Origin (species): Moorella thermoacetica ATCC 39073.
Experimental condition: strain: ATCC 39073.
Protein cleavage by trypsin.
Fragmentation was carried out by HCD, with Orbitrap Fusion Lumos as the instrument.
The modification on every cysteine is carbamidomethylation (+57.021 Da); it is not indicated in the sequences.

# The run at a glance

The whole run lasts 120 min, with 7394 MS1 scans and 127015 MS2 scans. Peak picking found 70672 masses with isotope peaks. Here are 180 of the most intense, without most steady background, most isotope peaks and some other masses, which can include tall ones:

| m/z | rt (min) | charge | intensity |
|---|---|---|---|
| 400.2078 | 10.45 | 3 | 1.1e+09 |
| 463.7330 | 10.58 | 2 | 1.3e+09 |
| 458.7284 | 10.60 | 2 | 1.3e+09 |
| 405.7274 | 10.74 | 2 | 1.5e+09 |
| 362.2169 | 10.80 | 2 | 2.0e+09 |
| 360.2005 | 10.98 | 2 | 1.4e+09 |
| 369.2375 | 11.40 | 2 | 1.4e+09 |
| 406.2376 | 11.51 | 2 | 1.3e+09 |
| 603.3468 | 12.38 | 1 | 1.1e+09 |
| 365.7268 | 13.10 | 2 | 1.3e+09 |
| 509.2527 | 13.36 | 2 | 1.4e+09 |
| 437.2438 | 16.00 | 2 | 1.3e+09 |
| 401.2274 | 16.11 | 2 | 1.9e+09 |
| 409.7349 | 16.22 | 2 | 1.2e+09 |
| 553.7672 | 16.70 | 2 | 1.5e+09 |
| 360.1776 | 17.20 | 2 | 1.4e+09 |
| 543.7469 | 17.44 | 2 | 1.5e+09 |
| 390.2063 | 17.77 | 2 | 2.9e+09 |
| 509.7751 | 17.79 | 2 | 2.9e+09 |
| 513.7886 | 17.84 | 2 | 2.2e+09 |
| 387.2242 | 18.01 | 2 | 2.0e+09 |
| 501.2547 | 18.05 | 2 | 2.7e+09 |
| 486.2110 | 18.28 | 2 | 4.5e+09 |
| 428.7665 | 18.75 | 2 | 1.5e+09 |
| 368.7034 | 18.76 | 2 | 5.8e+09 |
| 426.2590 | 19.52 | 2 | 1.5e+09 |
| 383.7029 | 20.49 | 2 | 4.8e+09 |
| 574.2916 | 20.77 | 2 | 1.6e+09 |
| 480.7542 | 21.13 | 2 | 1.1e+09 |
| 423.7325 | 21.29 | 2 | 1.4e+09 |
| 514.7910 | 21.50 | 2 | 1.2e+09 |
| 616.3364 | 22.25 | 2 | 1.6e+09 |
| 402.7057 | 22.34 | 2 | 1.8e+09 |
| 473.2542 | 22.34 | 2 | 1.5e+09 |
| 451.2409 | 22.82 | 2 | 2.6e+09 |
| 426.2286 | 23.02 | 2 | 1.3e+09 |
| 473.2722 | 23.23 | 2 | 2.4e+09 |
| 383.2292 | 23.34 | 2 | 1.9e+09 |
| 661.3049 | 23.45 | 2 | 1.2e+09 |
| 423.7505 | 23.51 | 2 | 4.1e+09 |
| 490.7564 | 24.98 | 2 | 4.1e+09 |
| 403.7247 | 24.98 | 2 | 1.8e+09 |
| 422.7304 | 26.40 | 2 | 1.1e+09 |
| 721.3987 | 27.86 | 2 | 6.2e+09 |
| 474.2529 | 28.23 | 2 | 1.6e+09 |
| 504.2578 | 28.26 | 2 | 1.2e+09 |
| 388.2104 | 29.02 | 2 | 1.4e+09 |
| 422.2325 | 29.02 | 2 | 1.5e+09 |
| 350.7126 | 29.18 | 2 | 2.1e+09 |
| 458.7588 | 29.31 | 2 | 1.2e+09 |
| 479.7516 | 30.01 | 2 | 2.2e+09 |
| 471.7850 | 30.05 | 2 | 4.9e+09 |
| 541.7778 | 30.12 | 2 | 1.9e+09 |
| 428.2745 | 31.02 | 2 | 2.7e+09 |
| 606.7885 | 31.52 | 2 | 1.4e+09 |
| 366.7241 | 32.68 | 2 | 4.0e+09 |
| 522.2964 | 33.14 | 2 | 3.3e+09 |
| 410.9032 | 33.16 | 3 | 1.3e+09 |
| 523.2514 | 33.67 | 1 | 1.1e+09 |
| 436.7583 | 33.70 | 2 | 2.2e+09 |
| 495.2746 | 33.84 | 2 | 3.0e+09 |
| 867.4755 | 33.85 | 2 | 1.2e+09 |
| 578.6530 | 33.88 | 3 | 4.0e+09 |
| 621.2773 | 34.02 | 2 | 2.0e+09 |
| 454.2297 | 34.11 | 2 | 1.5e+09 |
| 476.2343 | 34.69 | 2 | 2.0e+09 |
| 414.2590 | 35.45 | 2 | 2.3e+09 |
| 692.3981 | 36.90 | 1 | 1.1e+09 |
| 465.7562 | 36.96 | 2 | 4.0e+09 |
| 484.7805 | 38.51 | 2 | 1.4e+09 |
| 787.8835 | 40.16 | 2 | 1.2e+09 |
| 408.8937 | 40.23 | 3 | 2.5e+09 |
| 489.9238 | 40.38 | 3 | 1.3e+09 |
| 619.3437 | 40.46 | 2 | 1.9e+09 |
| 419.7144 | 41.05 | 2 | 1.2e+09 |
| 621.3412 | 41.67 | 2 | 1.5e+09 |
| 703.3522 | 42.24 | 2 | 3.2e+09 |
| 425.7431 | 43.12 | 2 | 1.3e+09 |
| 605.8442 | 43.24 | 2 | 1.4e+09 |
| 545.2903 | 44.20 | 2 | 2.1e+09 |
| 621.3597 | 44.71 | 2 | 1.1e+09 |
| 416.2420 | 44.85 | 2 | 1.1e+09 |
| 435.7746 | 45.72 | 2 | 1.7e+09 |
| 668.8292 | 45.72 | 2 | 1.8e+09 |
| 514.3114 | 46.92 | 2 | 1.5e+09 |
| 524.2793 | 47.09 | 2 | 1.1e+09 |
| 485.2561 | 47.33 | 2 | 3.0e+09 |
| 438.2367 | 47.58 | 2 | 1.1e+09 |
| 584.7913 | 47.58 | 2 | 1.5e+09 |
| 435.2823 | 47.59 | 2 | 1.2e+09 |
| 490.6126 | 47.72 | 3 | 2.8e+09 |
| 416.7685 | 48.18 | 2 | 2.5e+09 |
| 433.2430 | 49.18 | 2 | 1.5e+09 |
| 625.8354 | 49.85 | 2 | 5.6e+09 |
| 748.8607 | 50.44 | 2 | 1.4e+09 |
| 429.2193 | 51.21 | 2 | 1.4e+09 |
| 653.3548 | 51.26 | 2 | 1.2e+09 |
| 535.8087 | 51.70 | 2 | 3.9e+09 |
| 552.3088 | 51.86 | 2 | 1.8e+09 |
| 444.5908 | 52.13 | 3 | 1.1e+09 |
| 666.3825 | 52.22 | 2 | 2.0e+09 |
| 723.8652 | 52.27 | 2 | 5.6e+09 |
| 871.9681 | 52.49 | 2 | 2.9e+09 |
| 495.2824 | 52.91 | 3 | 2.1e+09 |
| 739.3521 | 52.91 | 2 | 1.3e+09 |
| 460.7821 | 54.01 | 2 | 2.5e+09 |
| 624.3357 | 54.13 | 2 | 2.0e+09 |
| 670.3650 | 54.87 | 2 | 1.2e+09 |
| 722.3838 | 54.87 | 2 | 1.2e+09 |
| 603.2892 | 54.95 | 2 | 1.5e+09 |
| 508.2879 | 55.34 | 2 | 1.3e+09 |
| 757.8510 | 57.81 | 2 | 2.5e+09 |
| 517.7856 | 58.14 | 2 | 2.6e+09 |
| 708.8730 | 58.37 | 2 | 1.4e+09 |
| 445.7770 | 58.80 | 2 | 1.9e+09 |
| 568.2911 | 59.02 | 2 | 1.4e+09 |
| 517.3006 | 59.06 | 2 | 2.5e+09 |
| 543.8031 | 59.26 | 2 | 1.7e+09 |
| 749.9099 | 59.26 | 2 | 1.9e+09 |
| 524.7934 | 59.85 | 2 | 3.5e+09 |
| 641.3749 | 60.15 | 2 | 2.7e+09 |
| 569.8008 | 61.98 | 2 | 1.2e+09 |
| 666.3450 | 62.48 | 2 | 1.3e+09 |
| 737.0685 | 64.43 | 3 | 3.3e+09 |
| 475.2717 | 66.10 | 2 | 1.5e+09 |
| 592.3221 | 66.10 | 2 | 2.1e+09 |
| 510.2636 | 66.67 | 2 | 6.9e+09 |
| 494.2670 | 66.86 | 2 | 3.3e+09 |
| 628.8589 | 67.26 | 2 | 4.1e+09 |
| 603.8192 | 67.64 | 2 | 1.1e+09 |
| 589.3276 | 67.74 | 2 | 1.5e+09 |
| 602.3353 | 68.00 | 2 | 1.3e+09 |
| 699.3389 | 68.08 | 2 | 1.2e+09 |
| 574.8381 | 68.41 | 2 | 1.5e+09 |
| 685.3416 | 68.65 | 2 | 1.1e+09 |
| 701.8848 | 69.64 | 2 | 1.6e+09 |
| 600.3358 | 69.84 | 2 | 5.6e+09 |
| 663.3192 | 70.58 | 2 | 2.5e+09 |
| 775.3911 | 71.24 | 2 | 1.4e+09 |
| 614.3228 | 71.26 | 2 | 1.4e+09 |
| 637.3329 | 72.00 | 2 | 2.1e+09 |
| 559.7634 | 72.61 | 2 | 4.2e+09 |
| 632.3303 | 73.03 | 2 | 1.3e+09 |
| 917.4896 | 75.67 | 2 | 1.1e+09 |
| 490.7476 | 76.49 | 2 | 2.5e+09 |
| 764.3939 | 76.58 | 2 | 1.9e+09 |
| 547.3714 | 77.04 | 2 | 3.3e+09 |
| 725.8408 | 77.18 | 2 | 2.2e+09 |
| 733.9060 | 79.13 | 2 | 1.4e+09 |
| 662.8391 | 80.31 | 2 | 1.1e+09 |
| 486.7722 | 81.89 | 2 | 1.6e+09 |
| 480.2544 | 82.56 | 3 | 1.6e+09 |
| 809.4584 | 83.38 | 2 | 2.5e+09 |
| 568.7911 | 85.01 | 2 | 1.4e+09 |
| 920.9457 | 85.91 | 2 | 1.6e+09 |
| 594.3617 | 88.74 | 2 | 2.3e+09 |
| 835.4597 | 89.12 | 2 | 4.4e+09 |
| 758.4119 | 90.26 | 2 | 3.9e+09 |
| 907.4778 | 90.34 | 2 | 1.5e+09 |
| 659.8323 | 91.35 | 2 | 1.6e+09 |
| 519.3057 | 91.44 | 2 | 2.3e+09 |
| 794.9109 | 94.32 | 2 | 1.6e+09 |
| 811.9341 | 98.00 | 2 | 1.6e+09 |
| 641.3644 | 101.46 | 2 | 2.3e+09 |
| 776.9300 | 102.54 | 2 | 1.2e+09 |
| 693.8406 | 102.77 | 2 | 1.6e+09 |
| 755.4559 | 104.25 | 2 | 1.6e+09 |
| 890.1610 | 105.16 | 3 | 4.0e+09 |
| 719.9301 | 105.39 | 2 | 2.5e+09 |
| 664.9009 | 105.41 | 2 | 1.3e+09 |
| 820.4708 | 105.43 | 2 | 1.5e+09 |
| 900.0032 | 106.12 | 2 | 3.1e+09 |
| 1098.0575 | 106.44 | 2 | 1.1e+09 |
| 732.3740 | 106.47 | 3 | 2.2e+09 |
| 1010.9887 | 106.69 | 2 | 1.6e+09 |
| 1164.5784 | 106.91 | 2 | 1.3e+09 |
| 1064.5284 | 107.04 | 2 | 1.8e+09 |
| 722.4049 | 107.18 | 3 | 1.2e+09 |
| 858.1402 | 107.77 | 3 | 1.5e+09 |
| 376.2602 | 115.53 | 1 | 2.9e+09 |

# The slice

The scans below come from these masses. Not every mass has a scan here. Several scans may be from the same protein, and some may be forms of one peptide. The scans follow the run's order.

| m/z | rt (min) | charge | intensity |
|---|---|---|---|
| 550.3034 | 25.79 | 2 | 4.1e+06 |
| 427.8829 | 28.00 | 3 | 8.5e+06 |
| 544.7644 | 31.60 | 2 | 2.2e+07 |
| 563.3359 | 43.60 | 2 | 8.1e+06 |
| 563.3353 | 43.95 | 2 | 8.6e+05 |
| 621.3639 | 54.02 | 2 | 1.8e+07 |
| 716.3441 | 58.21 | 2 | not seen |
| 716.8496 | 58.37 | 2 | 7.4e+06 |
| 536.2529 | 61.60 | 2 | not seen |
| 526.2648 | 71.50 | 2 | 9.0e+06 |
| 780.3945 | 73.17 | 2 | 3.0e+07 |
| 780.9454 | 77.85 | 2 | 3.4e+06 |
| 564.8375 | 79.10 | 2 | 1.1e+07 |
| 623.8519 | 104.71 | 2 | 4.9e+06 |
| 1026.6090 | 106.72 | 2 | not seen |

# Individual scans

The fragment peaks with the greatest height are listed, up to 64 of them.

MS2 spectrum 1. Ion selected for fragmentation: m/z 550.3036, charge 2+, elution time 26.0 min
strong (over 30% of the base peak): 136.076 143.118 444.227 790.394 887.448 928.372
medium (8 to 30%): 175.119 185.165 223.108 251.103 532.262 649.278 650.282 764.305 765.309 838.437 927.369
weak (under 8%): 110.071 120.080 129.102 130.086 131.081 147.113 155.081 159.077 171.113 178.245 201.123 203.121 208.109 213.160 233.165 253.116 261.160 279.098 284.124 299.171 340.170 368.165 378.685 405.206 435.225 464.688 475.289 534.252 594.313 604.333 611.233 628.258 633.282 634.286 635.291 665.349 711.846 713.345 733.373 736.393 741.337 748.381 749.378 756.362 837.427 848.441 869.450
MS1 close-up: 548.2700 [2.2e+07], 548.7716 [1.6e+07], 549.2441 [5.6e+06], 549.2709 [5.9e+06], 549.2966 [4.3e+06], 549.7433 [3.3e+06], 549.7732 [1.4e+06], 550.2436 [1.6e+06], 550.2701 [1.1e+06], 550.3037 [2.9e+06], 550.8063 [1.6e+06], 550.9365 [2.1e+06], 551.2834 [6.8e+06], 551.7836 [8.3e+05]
ID: LVPGEETNIK [0.99]
What each peak is: y1-18 at 129.10 | y1-17 at 130.09 | y1 at 147.11 | a2 at 185.17 | b2 at 213.16 | int. PGE at 284.12 | y8-18(2+) at 435.23 | y8(2+) at 444.23 | y4 at 475.29 | y5 at 604.33 | int. PGEETN at 628.26 | y6 at 733.37 | y7 at 790.39 | y8 at 887.45
Likely co-fragmented peptide: GIYDDETER/2 at m/z 549.24, with b2 at 171.11 | y1 at 175.12 | y3 at 405.21 | y4 at 534.25 | y5 at 649.28 | y6 at 764.31 | y7 at 927.37

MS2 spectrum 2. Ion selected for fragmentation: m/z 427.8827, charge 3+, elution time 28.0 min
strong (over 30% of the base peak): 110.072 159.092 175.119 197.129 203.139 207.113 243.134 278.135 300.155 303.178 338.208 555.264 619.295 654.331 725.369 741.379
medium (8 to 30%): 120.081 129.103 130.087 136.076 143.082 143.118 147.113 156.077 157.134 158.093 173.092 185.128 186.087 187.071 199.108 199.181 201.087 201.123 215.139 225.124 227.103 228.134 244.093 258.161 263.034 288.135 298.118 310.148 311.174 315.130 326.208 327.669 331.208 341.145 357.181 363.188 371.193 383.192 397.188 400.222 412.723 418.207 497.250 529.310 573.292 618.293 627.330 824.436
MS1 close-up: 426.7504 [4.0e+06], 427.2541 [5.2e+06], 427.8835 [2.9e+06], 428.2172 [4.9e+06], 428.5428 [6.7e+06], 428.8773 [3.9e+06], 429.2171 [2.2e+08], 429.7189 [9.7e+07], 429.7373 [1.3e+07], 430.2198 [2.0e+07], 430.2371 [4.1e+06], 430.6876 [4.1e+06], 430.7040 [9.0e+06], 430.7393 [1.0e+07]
ID: AAEWVAVHDGAR [0.99]
What each peak is: imm. H at 110.07 | b2 at 143.08 | y1-17 at 158.09 | imm. W at 159.09 | y1 at 175.12 | int. DGA at 244.09 | y5(2+) at 278.14 | y3 at 303.18 | y6(2+) at 327.67 | y7(2+) at 363.19 | y8(2+) at 412.72 | y4 at 418.21 | y9-17(2+) at 497.25 | y5 at 555.26 | y6 at 654.33 | y7 at 725.37 | y8 at 824.44

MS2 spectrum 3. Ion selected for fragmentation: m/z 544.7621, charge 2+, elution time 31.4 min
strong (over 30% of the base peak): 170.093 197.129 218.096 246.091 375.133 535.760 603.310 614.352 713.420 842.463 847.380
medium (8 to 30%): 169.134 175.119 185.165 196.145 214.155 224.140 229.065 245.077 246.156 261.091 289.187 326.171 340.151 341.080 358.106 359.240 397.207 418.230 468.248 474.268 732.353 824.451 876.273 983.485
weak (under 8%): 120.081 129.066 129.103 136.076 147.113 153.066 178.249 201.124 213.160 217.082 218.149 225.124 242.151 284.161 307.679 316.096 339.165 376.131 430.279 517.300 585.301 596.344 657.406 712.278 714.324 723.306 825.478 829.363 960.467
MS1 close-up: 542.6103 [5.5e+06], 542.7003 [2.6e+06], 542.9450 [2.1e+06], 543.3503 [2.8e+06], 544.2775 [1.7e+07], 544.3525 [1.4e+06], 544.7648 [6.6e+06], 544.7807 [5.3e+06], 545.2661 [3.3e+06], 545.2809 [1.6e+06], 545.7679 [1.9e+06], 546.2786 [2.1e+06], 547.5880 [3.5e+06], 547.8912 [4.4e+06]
ID: QIDEEDLAR [0.90]
What each peak is: y1 at 175.12 | a2 at 214.16 | b2-18 at 224.14 | b2-17 at 225.12 | b2 at 242.15 | y2 at 246.16 | b3-18 at 339.17 | b3-17 at 340.15 | y3 at 359.24 | y4 at 474.27 | p-18(2+) at 535.76 | y5-18 at 585.30 | y5 at 603.31 | b6-18 at 712.28 | y6 at 732.35 | y7-18 at 829.36 | y7 at 847.38 | y8 at 960.47
Likely co-fragmented peptide: NMEVPVEAAK/2 at m/z 544.28, with y1 at 147.11 | y2 at 218.15 | b2 at 246.09 | y3 at 289.19 | b3 at 375.13 | y4 at 418.23 | y5 at 517.30 | y6 at 614.35 | y7 at 713.42 | y8 at 842.46

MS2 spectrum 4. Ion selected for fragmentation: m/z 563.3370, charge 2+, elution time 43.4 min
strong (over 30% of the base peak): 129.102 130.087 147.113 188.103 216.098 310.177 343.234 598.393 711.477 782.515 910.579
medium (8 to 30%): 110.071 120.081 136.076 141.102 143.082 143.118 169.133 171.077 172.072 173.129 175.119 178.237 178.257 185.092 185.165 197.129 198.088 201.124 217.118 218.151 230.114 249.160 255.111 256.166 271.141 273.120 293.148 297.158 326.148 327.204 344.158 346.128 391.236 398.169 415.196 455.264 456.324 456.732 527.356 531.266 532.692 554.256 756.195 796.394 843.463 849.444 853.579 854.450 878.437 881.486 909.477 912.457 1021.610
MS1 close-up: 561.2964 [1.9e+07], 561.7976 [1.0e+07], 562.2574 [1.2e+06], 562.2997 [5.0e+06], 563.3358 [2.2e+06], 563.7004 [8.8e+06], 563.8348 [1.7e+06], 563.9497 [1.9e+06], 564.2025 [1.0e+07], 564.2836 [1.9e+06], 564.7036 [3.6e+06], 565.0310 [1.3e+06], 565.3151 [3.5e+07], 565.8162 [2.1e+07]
ID: NTGAAIAALPVK [0.99]
What each peak is: y1-18 at 129.10 | y1-17 at 130.09 | int. AA at 143.08 | y1 at 147.11 | int. PV-28 at 169.13 | a2 at 188.10 | int. PV at 197.13 | b2-18 at 198.09 | b2 at 216.10 | int. TGA at 230.11 | b3-18 at 255.11 | int. AAI at 256.17 | b3 at 273.12 | b4-18 at 326.15 | int. AAIA at 327.20 | y3 at 343.23 | b4 at 344.16 | b5-17 at 398.17 | b5 at 415.20 | y4 at 456.32 | y5 at 527.36 | y6 at 598.39 | y7 at 711.48 | y8 at 782.52 | y10 at 910.58

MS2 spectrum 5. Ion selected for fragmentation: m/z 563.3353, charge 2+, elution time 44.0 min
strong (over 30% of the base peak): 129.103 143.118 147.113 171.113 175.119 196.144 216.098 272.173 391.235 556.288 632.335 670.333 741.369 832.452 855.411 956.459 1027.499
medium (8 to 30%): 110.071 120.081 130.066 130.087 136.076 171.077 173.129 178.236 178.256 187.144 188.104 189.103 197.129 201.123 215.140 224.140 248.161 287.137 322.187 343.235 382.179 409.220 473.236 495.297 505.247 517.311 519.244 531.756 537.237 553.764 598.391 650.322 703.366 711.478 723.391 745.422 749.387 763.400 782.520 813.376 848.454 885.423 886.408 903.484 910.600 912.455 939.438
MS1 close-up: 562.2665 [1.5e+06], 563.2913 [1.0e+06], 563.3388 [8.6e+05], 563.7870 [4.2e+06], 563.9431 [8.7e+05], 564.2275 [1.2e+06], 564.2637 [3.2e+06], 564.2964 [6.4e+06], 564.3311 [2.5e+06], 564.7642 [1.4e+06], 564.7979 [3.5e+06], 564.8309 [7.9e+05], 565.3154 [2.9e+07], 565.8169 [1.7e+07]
Same precursor as scan 4. Recurring here: scan 4's b2, y1, y3, y6, y7 and y8.
ID: NTGAAIAALPVK [0.90]
What each peak is: y1-18 at 129.10 | y1-17 at 130.09 | y1 at 147.11 | a2 at 188.10 | b2 at 216.10 | y3 at 343.24 | y6 at 598.39 | y7 at 711.48 | y8 at 782.52
Likely co-fragmented peptide: VATNANFSFR/2 at m/z 563.79, with b2 at 171.11 | y1 at 175.12 | y2 at 322.19 | y3 at 409.22 | y4 at 556.29 | y5 at 670.33 | y6 at 741.37 | y7 at 855.41 | y8 at 956.46 | y9 at 1027.50

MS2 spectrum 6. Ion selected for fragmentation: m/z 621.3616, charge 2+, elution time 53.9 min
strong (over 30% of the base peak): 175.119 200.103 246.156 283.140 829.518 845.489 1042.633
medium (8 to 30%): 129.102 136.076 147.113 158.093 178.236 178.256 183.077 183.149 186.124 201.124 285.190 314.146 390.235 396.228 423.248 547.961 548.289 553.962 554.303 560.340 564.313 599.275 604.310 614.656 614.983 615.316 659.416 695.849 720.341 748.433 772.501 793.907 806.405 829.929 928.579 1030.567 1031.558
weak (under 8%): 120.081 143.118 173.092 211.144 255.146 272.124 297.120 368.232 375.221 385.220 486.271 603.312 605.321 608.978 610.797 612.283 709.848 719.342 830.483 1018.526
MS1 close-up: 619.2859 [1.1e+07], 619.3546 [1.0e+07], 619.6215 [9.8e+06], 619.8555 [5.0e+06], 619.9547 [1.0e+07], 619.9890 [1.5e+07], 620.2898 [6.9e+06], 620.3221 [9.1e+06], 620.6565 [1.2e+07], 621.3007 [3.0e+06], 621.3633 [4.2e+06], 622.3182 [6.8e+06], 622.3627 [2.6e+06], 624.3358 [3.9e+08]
ID: AQNVGLVGLSGVK [0.99]
What each peak is: y1-18 at 129.10 | y1 at 147.11 | b2-17 at 183.08 | b2 at 200.10 | y3-18 at 285.19 | b3-17 at 297.12 | b3 at 314.15 | y4 at 390.24 | y6 at 560.34 | y7 at 659.42 | y8 at 772.50 | y9 at 829.52 | y10 at 928.58 | y11 at 1042.63

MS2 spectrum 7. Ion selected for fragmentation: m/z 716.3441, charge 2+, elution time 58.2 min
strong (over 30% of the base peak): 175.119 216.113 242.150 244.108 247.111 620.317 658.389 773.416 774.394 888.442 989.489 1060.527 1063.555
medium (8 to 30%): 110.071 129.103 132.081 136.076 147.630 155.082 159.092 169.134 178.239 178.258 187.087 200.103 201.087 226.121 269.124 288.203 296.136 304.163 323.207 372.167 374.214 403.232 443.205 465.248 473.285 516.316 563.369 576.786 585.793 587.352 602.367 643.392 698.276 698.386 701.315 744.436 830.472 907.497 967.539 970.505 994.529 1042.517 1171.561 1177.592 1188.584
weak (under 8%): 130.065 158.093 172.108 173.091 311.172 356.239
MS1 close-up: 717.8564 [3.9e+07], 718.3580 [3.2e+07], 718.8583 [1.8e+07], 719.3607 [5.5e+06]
ID: GWQATDDAALVER [0.99]
What each peak is: int. AT-18 at 155.08 | y1-17 at 158.09 | imm. W at 159.09 | int. QA-28 at 172.11 | int. AT at 173.09 | y1 at 175.12 | int. QA at 200.10 | a2 at 216.11 | b2 at 244.11 | y2 at 304.16 | b3 at 372.17 | y3 at 403.23 | b4 at 443.21 | y4 at 516.32 | y11-18(2+) at 585.79 | y5 at 587.35 | y6 at 658.39 | y7 at 773.42 | y8 at 888.44 | y9 at 989.49 | y10-18 at 1042.52 | y10 at 1060.53 | y11-17 at 1171.56 | y11 at 1188.58

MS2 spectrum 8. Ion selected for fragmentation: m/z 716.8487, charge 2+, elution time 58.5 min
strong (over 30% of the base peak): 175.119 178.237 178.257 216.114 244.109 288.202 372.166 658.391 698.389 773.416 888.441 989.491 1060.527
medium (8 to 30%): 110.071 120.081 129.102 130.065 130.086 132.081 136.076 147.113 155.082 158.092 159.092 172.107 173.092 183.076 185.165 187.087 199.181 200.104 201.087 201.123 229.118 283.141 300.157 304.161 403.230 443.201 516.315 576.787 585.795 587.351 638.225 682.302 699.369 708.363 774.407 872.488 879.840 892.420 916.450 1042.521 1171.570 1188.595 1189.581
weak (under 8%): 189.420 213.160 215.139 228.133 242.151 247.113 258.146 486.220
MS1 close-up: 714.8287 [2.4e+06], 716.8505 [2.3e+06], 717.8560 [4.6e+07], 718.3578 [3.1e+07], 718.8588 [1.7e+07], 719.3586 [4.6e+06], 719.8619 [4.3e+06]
ID: GWQATDDAALVER via the M+1 peak [0.99]
What each peak is: int. AT-18 at 155.08 | y1-17 at 158.09 | imm. W at 159.09 | int. QA-28 at 172.11 | int. AT at 173.09 | y1 at 175.12 | int. LV-28 at 185.17 | int. QA at 200.10 | int. VE-28 at 201.12 | int. LV at 213.16 | a2 at 216.11 | int. VE at 229.12 | b2 at 244.11 | y2 at 304.16 | b3 at 372.17 | y3 at 403.23 | b4 at 443.20 | y4 at 516.32 | y11-18(2+) at 585.80 | y5 at 587.35 | y6 at 658.39 | y7 at 773.42 | y8 at 888.44 | y9 at 989.49 | y10-18 at 1042.52 | y10 at 1060.53 | y11-17 at 1171.57 | y11 at 1188.60

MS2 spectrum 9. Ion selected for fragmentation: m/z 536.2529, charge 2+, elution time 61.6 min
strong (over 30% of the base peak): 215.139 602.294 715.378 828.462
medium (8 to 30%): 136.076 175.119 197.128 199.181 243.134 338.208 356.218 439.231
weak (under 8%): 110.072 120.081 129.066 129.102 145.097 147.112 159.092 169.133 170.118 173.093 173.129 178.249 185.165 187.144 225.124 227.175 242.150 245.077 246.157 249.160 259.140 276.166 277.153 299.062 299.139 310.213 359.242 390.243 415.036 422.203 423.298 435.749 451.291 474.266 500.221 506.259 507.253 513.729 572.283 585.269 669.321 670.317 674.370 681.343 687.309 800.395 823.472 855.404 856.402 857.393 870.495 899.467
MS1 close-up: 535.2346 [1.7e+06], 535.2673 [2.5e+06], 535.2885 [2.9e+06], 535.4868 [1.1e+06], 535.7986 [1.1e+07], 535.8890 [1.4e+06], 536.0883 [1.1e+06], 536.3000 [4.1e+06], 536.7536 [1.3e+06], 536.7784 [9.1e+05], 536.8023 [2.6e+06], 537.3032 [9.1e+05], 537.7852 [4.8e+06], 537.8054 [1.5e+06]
Compared with scan 3, the neutral mass is about 17.02 Da lighter. Recurring here: scan 3's y1, y2, y3 and y4.
ID: (-17.03)-QIDEEDLAR [0.90]
What each peak is: y1 at 175.12 | a2 at 197.13 | b2 at 225.12 | y2 at 246.16 | y3 at 359.24 | y4 at 474.27
Likely co-fragmented peptide: EILIYYTR/2 at m/z 535.80, with b2 at 243.13 | y2 at 276.17 | b3 at 356.22 | y3 at 439.23 | y4 at 602.29 | y5 at 715.38 | y6 at 828.46

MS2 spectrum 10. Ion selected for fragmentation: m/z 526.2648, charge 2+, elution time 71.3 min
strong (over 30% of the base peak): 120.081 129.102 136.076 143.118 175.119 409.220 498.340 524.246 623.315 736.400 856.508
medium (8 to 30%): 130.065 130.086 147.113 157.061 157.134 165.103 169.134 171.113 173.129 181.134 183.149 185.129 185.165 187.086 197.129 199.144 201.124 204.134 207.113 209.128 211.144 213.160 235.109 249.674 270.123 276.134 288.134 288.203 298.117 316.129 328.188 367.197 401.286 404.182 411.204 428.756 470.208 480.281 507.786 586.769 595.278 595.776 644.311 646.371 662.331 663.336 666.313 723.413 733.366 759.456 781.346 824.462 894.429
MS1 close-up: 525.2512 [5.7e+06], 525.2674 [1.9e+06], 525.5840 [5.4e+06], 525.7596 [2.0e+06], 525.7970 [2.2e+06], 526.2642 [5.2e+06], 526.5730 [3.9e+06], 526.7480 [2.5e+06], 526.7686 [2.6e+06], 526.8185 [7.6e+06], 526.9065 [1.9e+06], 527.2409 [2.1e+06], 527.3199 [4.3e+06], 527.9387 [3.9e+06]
ID: EWLVDAYR [0.99]
What each peak is: imm. Y at 136.08 | y1 at 175.12 | a2 at 288.13 | b2-18 at 298.12 | b2 at 316.13 | int. LVD at 328.19 | y3 at 409.22 | b3-18 at 411.20 | y4 at 524.25 | y5 at 623.32 | y6 at 736.40

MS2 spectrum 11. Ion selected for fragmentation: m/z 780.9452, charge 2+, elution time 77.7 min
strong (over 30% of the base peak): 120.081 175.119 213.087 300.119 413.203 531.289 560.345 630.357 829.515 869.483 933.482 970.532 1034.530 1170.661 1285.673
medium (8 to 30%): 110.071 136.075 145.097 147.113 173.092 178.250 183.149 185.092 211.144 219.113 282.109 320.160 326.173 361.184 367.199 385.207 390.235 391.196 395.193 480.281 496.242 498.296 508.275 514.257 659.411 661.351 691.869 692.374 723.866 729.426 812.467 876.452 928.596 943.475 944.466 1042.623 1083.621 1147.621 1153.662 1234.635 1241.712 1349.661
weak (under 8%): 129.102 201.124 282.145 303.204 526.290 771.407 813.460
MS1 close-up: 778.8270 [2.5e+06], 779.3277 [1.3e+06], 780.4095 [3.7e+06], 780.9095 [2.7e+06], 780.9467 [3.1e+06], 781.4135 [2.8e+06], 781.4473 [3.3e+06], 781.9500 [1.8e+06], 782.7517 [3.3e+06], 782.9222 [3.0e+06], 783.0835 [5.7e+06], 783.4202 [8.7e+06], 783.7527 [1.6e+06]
Compared with scan 6, this peptide measures about 319.17 Da heavier. The peaks in common include scan 6's y1, y4, y6, y7, y9, y10 and y11.
ID: TAFAQNVGLVGLSGVK [0.99]
What each peak is: imm. F at 120.08 | y1-18 at 129.10 | a2 at 145.10 | y1 at 147.11 | b2 at 173.09 | y3 at 303.20 | b3 at 320.16 | y4 at 390.24 | b4 at 391.20 | y6 at 560.35 | y7 at 659.41 | y9 at 829.52 | y10 at 928.60 | y11 at 1042.62 | y12-17 at 1153.66 | y13 at 1241.71

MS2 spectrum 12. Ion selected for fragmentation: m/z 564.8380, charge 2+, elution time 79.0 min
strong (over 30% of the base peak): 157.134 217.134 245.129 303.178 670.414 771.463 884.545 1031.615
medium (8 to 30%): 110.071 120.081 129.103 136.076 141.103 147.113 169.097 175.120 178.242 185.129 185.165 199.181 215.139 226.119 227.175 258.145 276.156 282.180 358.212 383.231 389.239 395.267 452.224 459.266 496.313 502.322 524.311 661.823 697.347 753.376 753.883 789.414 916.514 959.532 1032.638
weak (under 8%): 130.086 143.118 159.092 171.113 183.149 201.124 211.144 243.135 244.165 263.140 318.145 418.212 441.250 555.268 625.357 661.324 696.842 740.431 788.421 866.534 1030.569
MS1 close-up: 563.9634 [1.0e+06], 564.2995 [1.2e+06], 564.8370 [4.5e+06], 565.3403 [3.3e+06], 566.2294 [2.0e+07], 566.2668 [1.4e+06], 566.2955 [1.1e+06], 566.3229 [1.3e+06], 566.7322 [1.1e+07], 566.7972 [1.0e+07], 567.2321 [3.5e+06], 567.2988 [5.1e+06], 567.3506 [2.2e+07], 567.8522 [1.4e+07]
ID: PFLTPALLEK [0.99]
What each peak is: imm. F at 120.08 | y1-18 at 129.10 | y1-17 at 130.09 | int. PA-28 at 141.10 | y1 at 147.11 | int. AL-28 at 157.13 | int. PA at 169.10 | int. AL at 185.13 | int. LL-28 at 199.18 | int. LT at 215.14 | a2 at 217.13 | int. LL at 227.18 | int. LE at 243.14 | b2 at 245.13 | y2-18 at 258.15 | y2 at 276.16 | int. PAL at 282.18 | b3 at 358.21 | int. LTPA at 383.23 | y3 at 389.24 | int. PALL at 395.27 | b4-18 at 441.25 | y4 at 502.32 | int. PALLE at 524.31 | y6 at 670.41 | b7 at 740.43 | y7 at 771.46 | y8-18 at 866.53 | y8 at 884.55 | y9 at 1031.62

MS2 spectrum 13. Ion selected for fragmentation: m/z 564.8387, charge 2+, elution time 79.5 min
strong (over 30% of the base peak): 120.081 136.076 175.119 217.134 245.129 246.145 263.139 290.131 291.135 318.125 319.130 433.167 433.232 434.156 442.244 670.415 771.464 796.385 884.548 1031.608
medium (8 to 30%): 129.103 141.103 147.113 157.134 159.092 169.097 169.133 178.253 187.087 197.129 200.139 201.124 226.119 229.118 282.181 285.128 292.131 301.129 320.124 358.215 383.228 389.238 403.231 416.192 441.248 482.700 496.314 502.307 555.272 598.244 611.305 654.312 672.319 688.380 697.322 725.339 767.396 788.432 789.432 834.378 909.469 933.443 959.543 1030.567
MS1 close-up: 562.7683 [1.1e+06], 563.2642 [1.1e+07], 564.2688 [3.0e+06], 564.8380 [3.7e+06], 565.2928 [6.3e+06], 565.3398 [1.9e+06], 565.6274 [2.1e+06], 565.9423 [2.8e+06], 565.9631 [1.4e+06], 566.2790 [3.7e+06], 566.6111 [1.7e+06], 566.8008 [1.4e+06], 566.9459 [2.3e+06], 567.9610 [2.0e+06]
The same precursor as scan 12. The peaks in common include that scan's b2, b3, y1, y3, y6, y7, y8 and y9.
ID: PFLTPALLEK [0.99]
What each peak is: imm. F at 120.08 | y1-18 at 129.10 | y1 at 147.11 | a2 at 217.13 | b2 at 245.13 | int. PAL at 282.18 | b3 at 358.22 | int. LTPA at 383.23 | y3 at 389.24 | b4-18 at 441.25 | y6 at 670.42 | y7 at 771.46 | y8 at 884.55 | y9 at 1031.61

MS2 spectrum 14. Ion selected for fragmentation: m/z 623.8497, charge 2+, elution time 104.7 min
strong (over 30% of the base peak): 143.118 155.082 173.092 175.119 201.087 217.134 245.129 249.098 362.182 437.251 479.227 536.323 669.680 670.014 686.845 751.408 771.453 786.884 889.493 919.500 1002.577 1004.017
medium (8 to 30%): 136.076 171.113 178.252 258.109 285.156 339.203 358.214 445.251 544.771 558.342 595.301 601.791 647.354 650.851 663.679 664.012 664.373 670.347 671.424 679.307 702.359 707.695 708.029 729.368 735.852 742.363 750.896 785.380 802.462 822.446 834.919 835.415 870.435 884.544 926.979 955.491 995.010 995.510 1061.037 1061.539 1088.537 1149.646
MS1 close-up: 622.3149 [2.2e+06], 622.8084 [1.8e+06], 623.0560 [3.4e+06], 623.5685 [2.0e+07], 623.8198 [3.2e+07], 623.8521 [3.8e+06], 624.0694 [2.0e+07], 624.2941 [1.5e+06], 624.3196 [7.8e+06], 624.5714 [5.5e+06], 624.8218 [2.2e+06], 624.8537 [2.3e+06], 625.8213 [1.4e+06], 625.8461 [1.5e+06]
ID: PFLSMIIAAAGR [0.90]
What each peak is: y1 at 175.12 | a2 at 217.13 | b2 at 245.13 | b3 at 358.21 | b4 at 445.25 | y6 at 558.34 | y7 at 671.42 | b7 at 802.46 | y9 at 889.49 | y10 at 1002.58 | y11 at 1149.65

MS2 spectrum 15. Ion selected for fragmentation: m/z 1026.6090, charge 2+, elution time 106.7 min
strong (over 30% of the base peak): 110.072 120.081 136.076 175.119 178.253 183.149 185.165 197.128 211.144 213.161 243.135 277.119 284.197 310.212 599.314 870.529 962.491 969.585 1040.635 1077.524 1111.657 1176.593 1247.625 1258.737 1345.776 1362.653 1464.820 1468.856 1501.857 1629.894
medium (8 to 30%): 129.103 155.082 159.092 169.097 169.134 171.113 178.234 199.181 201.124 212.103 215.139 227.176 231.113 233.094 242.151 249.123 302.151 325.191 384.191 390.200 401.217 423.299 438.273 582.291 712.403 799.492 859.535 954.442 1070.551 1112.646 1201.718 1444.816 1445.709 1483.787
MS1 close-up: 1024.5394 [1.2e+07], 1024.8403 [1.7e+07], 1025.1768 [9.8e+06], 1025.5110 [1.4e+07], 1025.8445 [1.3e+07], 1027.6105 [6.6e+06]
ID: LPVIQGVSFAAVAPMVIIAR [0.99]
What each peak is: imm. F at 120.08 | y1 at 175.12 | a2 at 183.15 | b2 at 211.14 | int. AAV at 242.15 | b3 at 310.21 | b4 at 423.30 | int. PVIQ at 438.27 | y7 at 799.49 | y8 at 870.53 | y9 at 969.59 | y10 at 1040.64 | y11 at 1111.66 | y12 at 1258.74 | y13 at 1345.78 | y14 at 1444.82 | b15-17 at 1464.82 | y15 at 1501.86 | y16 at 1629.89

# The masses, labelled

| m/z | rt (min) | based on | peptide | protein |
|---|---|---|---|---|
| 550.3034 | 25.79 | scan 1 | LVPGEETNIK | ispD |
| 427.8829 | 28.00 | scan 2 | AAEWVAVHDGAR | ispD |
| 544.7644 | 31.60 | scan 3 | QIDEEDLAR | Uracil-xanthine permease (Q2RFM9) |
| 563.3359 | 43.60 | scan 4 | NTGAAIAALPVK | ispD |
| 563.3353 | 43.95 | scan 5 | NTGAAIAALPVK | ispD |
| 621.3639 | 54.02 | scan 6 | AQNVGLVGLSGVK | Uracil-xanthine permease (Q2RFM9) |
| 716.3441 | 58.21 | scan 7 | GWQATDDAALVER | ispD |
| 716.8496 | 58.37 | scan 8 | GWQATDDAALVER via the M+1 peak | ispD |
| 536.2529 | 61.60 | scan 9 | (-17.03)-QIDEEDLAR | Uracil-xanthine permease (Q2RFM9) |
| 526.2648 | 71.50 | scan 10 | EWLVDAYR | ispD |
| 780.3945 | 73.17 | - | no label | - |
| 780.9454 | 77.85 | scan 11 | TAFAQNVGLVGLSGVK | Uracil-xanthine permease (Q2RFM9) |
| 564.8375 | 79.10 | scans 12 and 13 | PFLTPALLEK | ispD |
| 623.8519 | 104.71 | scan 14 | PFLSMIIAAAGR | ispD |
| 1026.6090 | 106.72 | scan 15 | LPVIQGVSFAAVAPMVIIAR | Uracil-xanthine permease (Q2RFM9) |

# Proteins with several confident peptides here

- Scans 1, 2, 4, 5, 7, 8, 10, 12, 13 and 14: 7 peptides of 2-C-methyl-D-erythritol 4-phosphate cytidylyltransferase (ispD, Q2RFM0). These scans cover residues 2-13, 98-119, 126-137, 170-177, 183-195 and 202-211 of its 229 residues.
- Scans 3, 6, 9, 11 and 15: 4 peptides of Uracil-xanthine permease (Moth_2478, Q2RFM9). These scans cover residues 69-88, 259-267 and 288-303 of its 431 residues.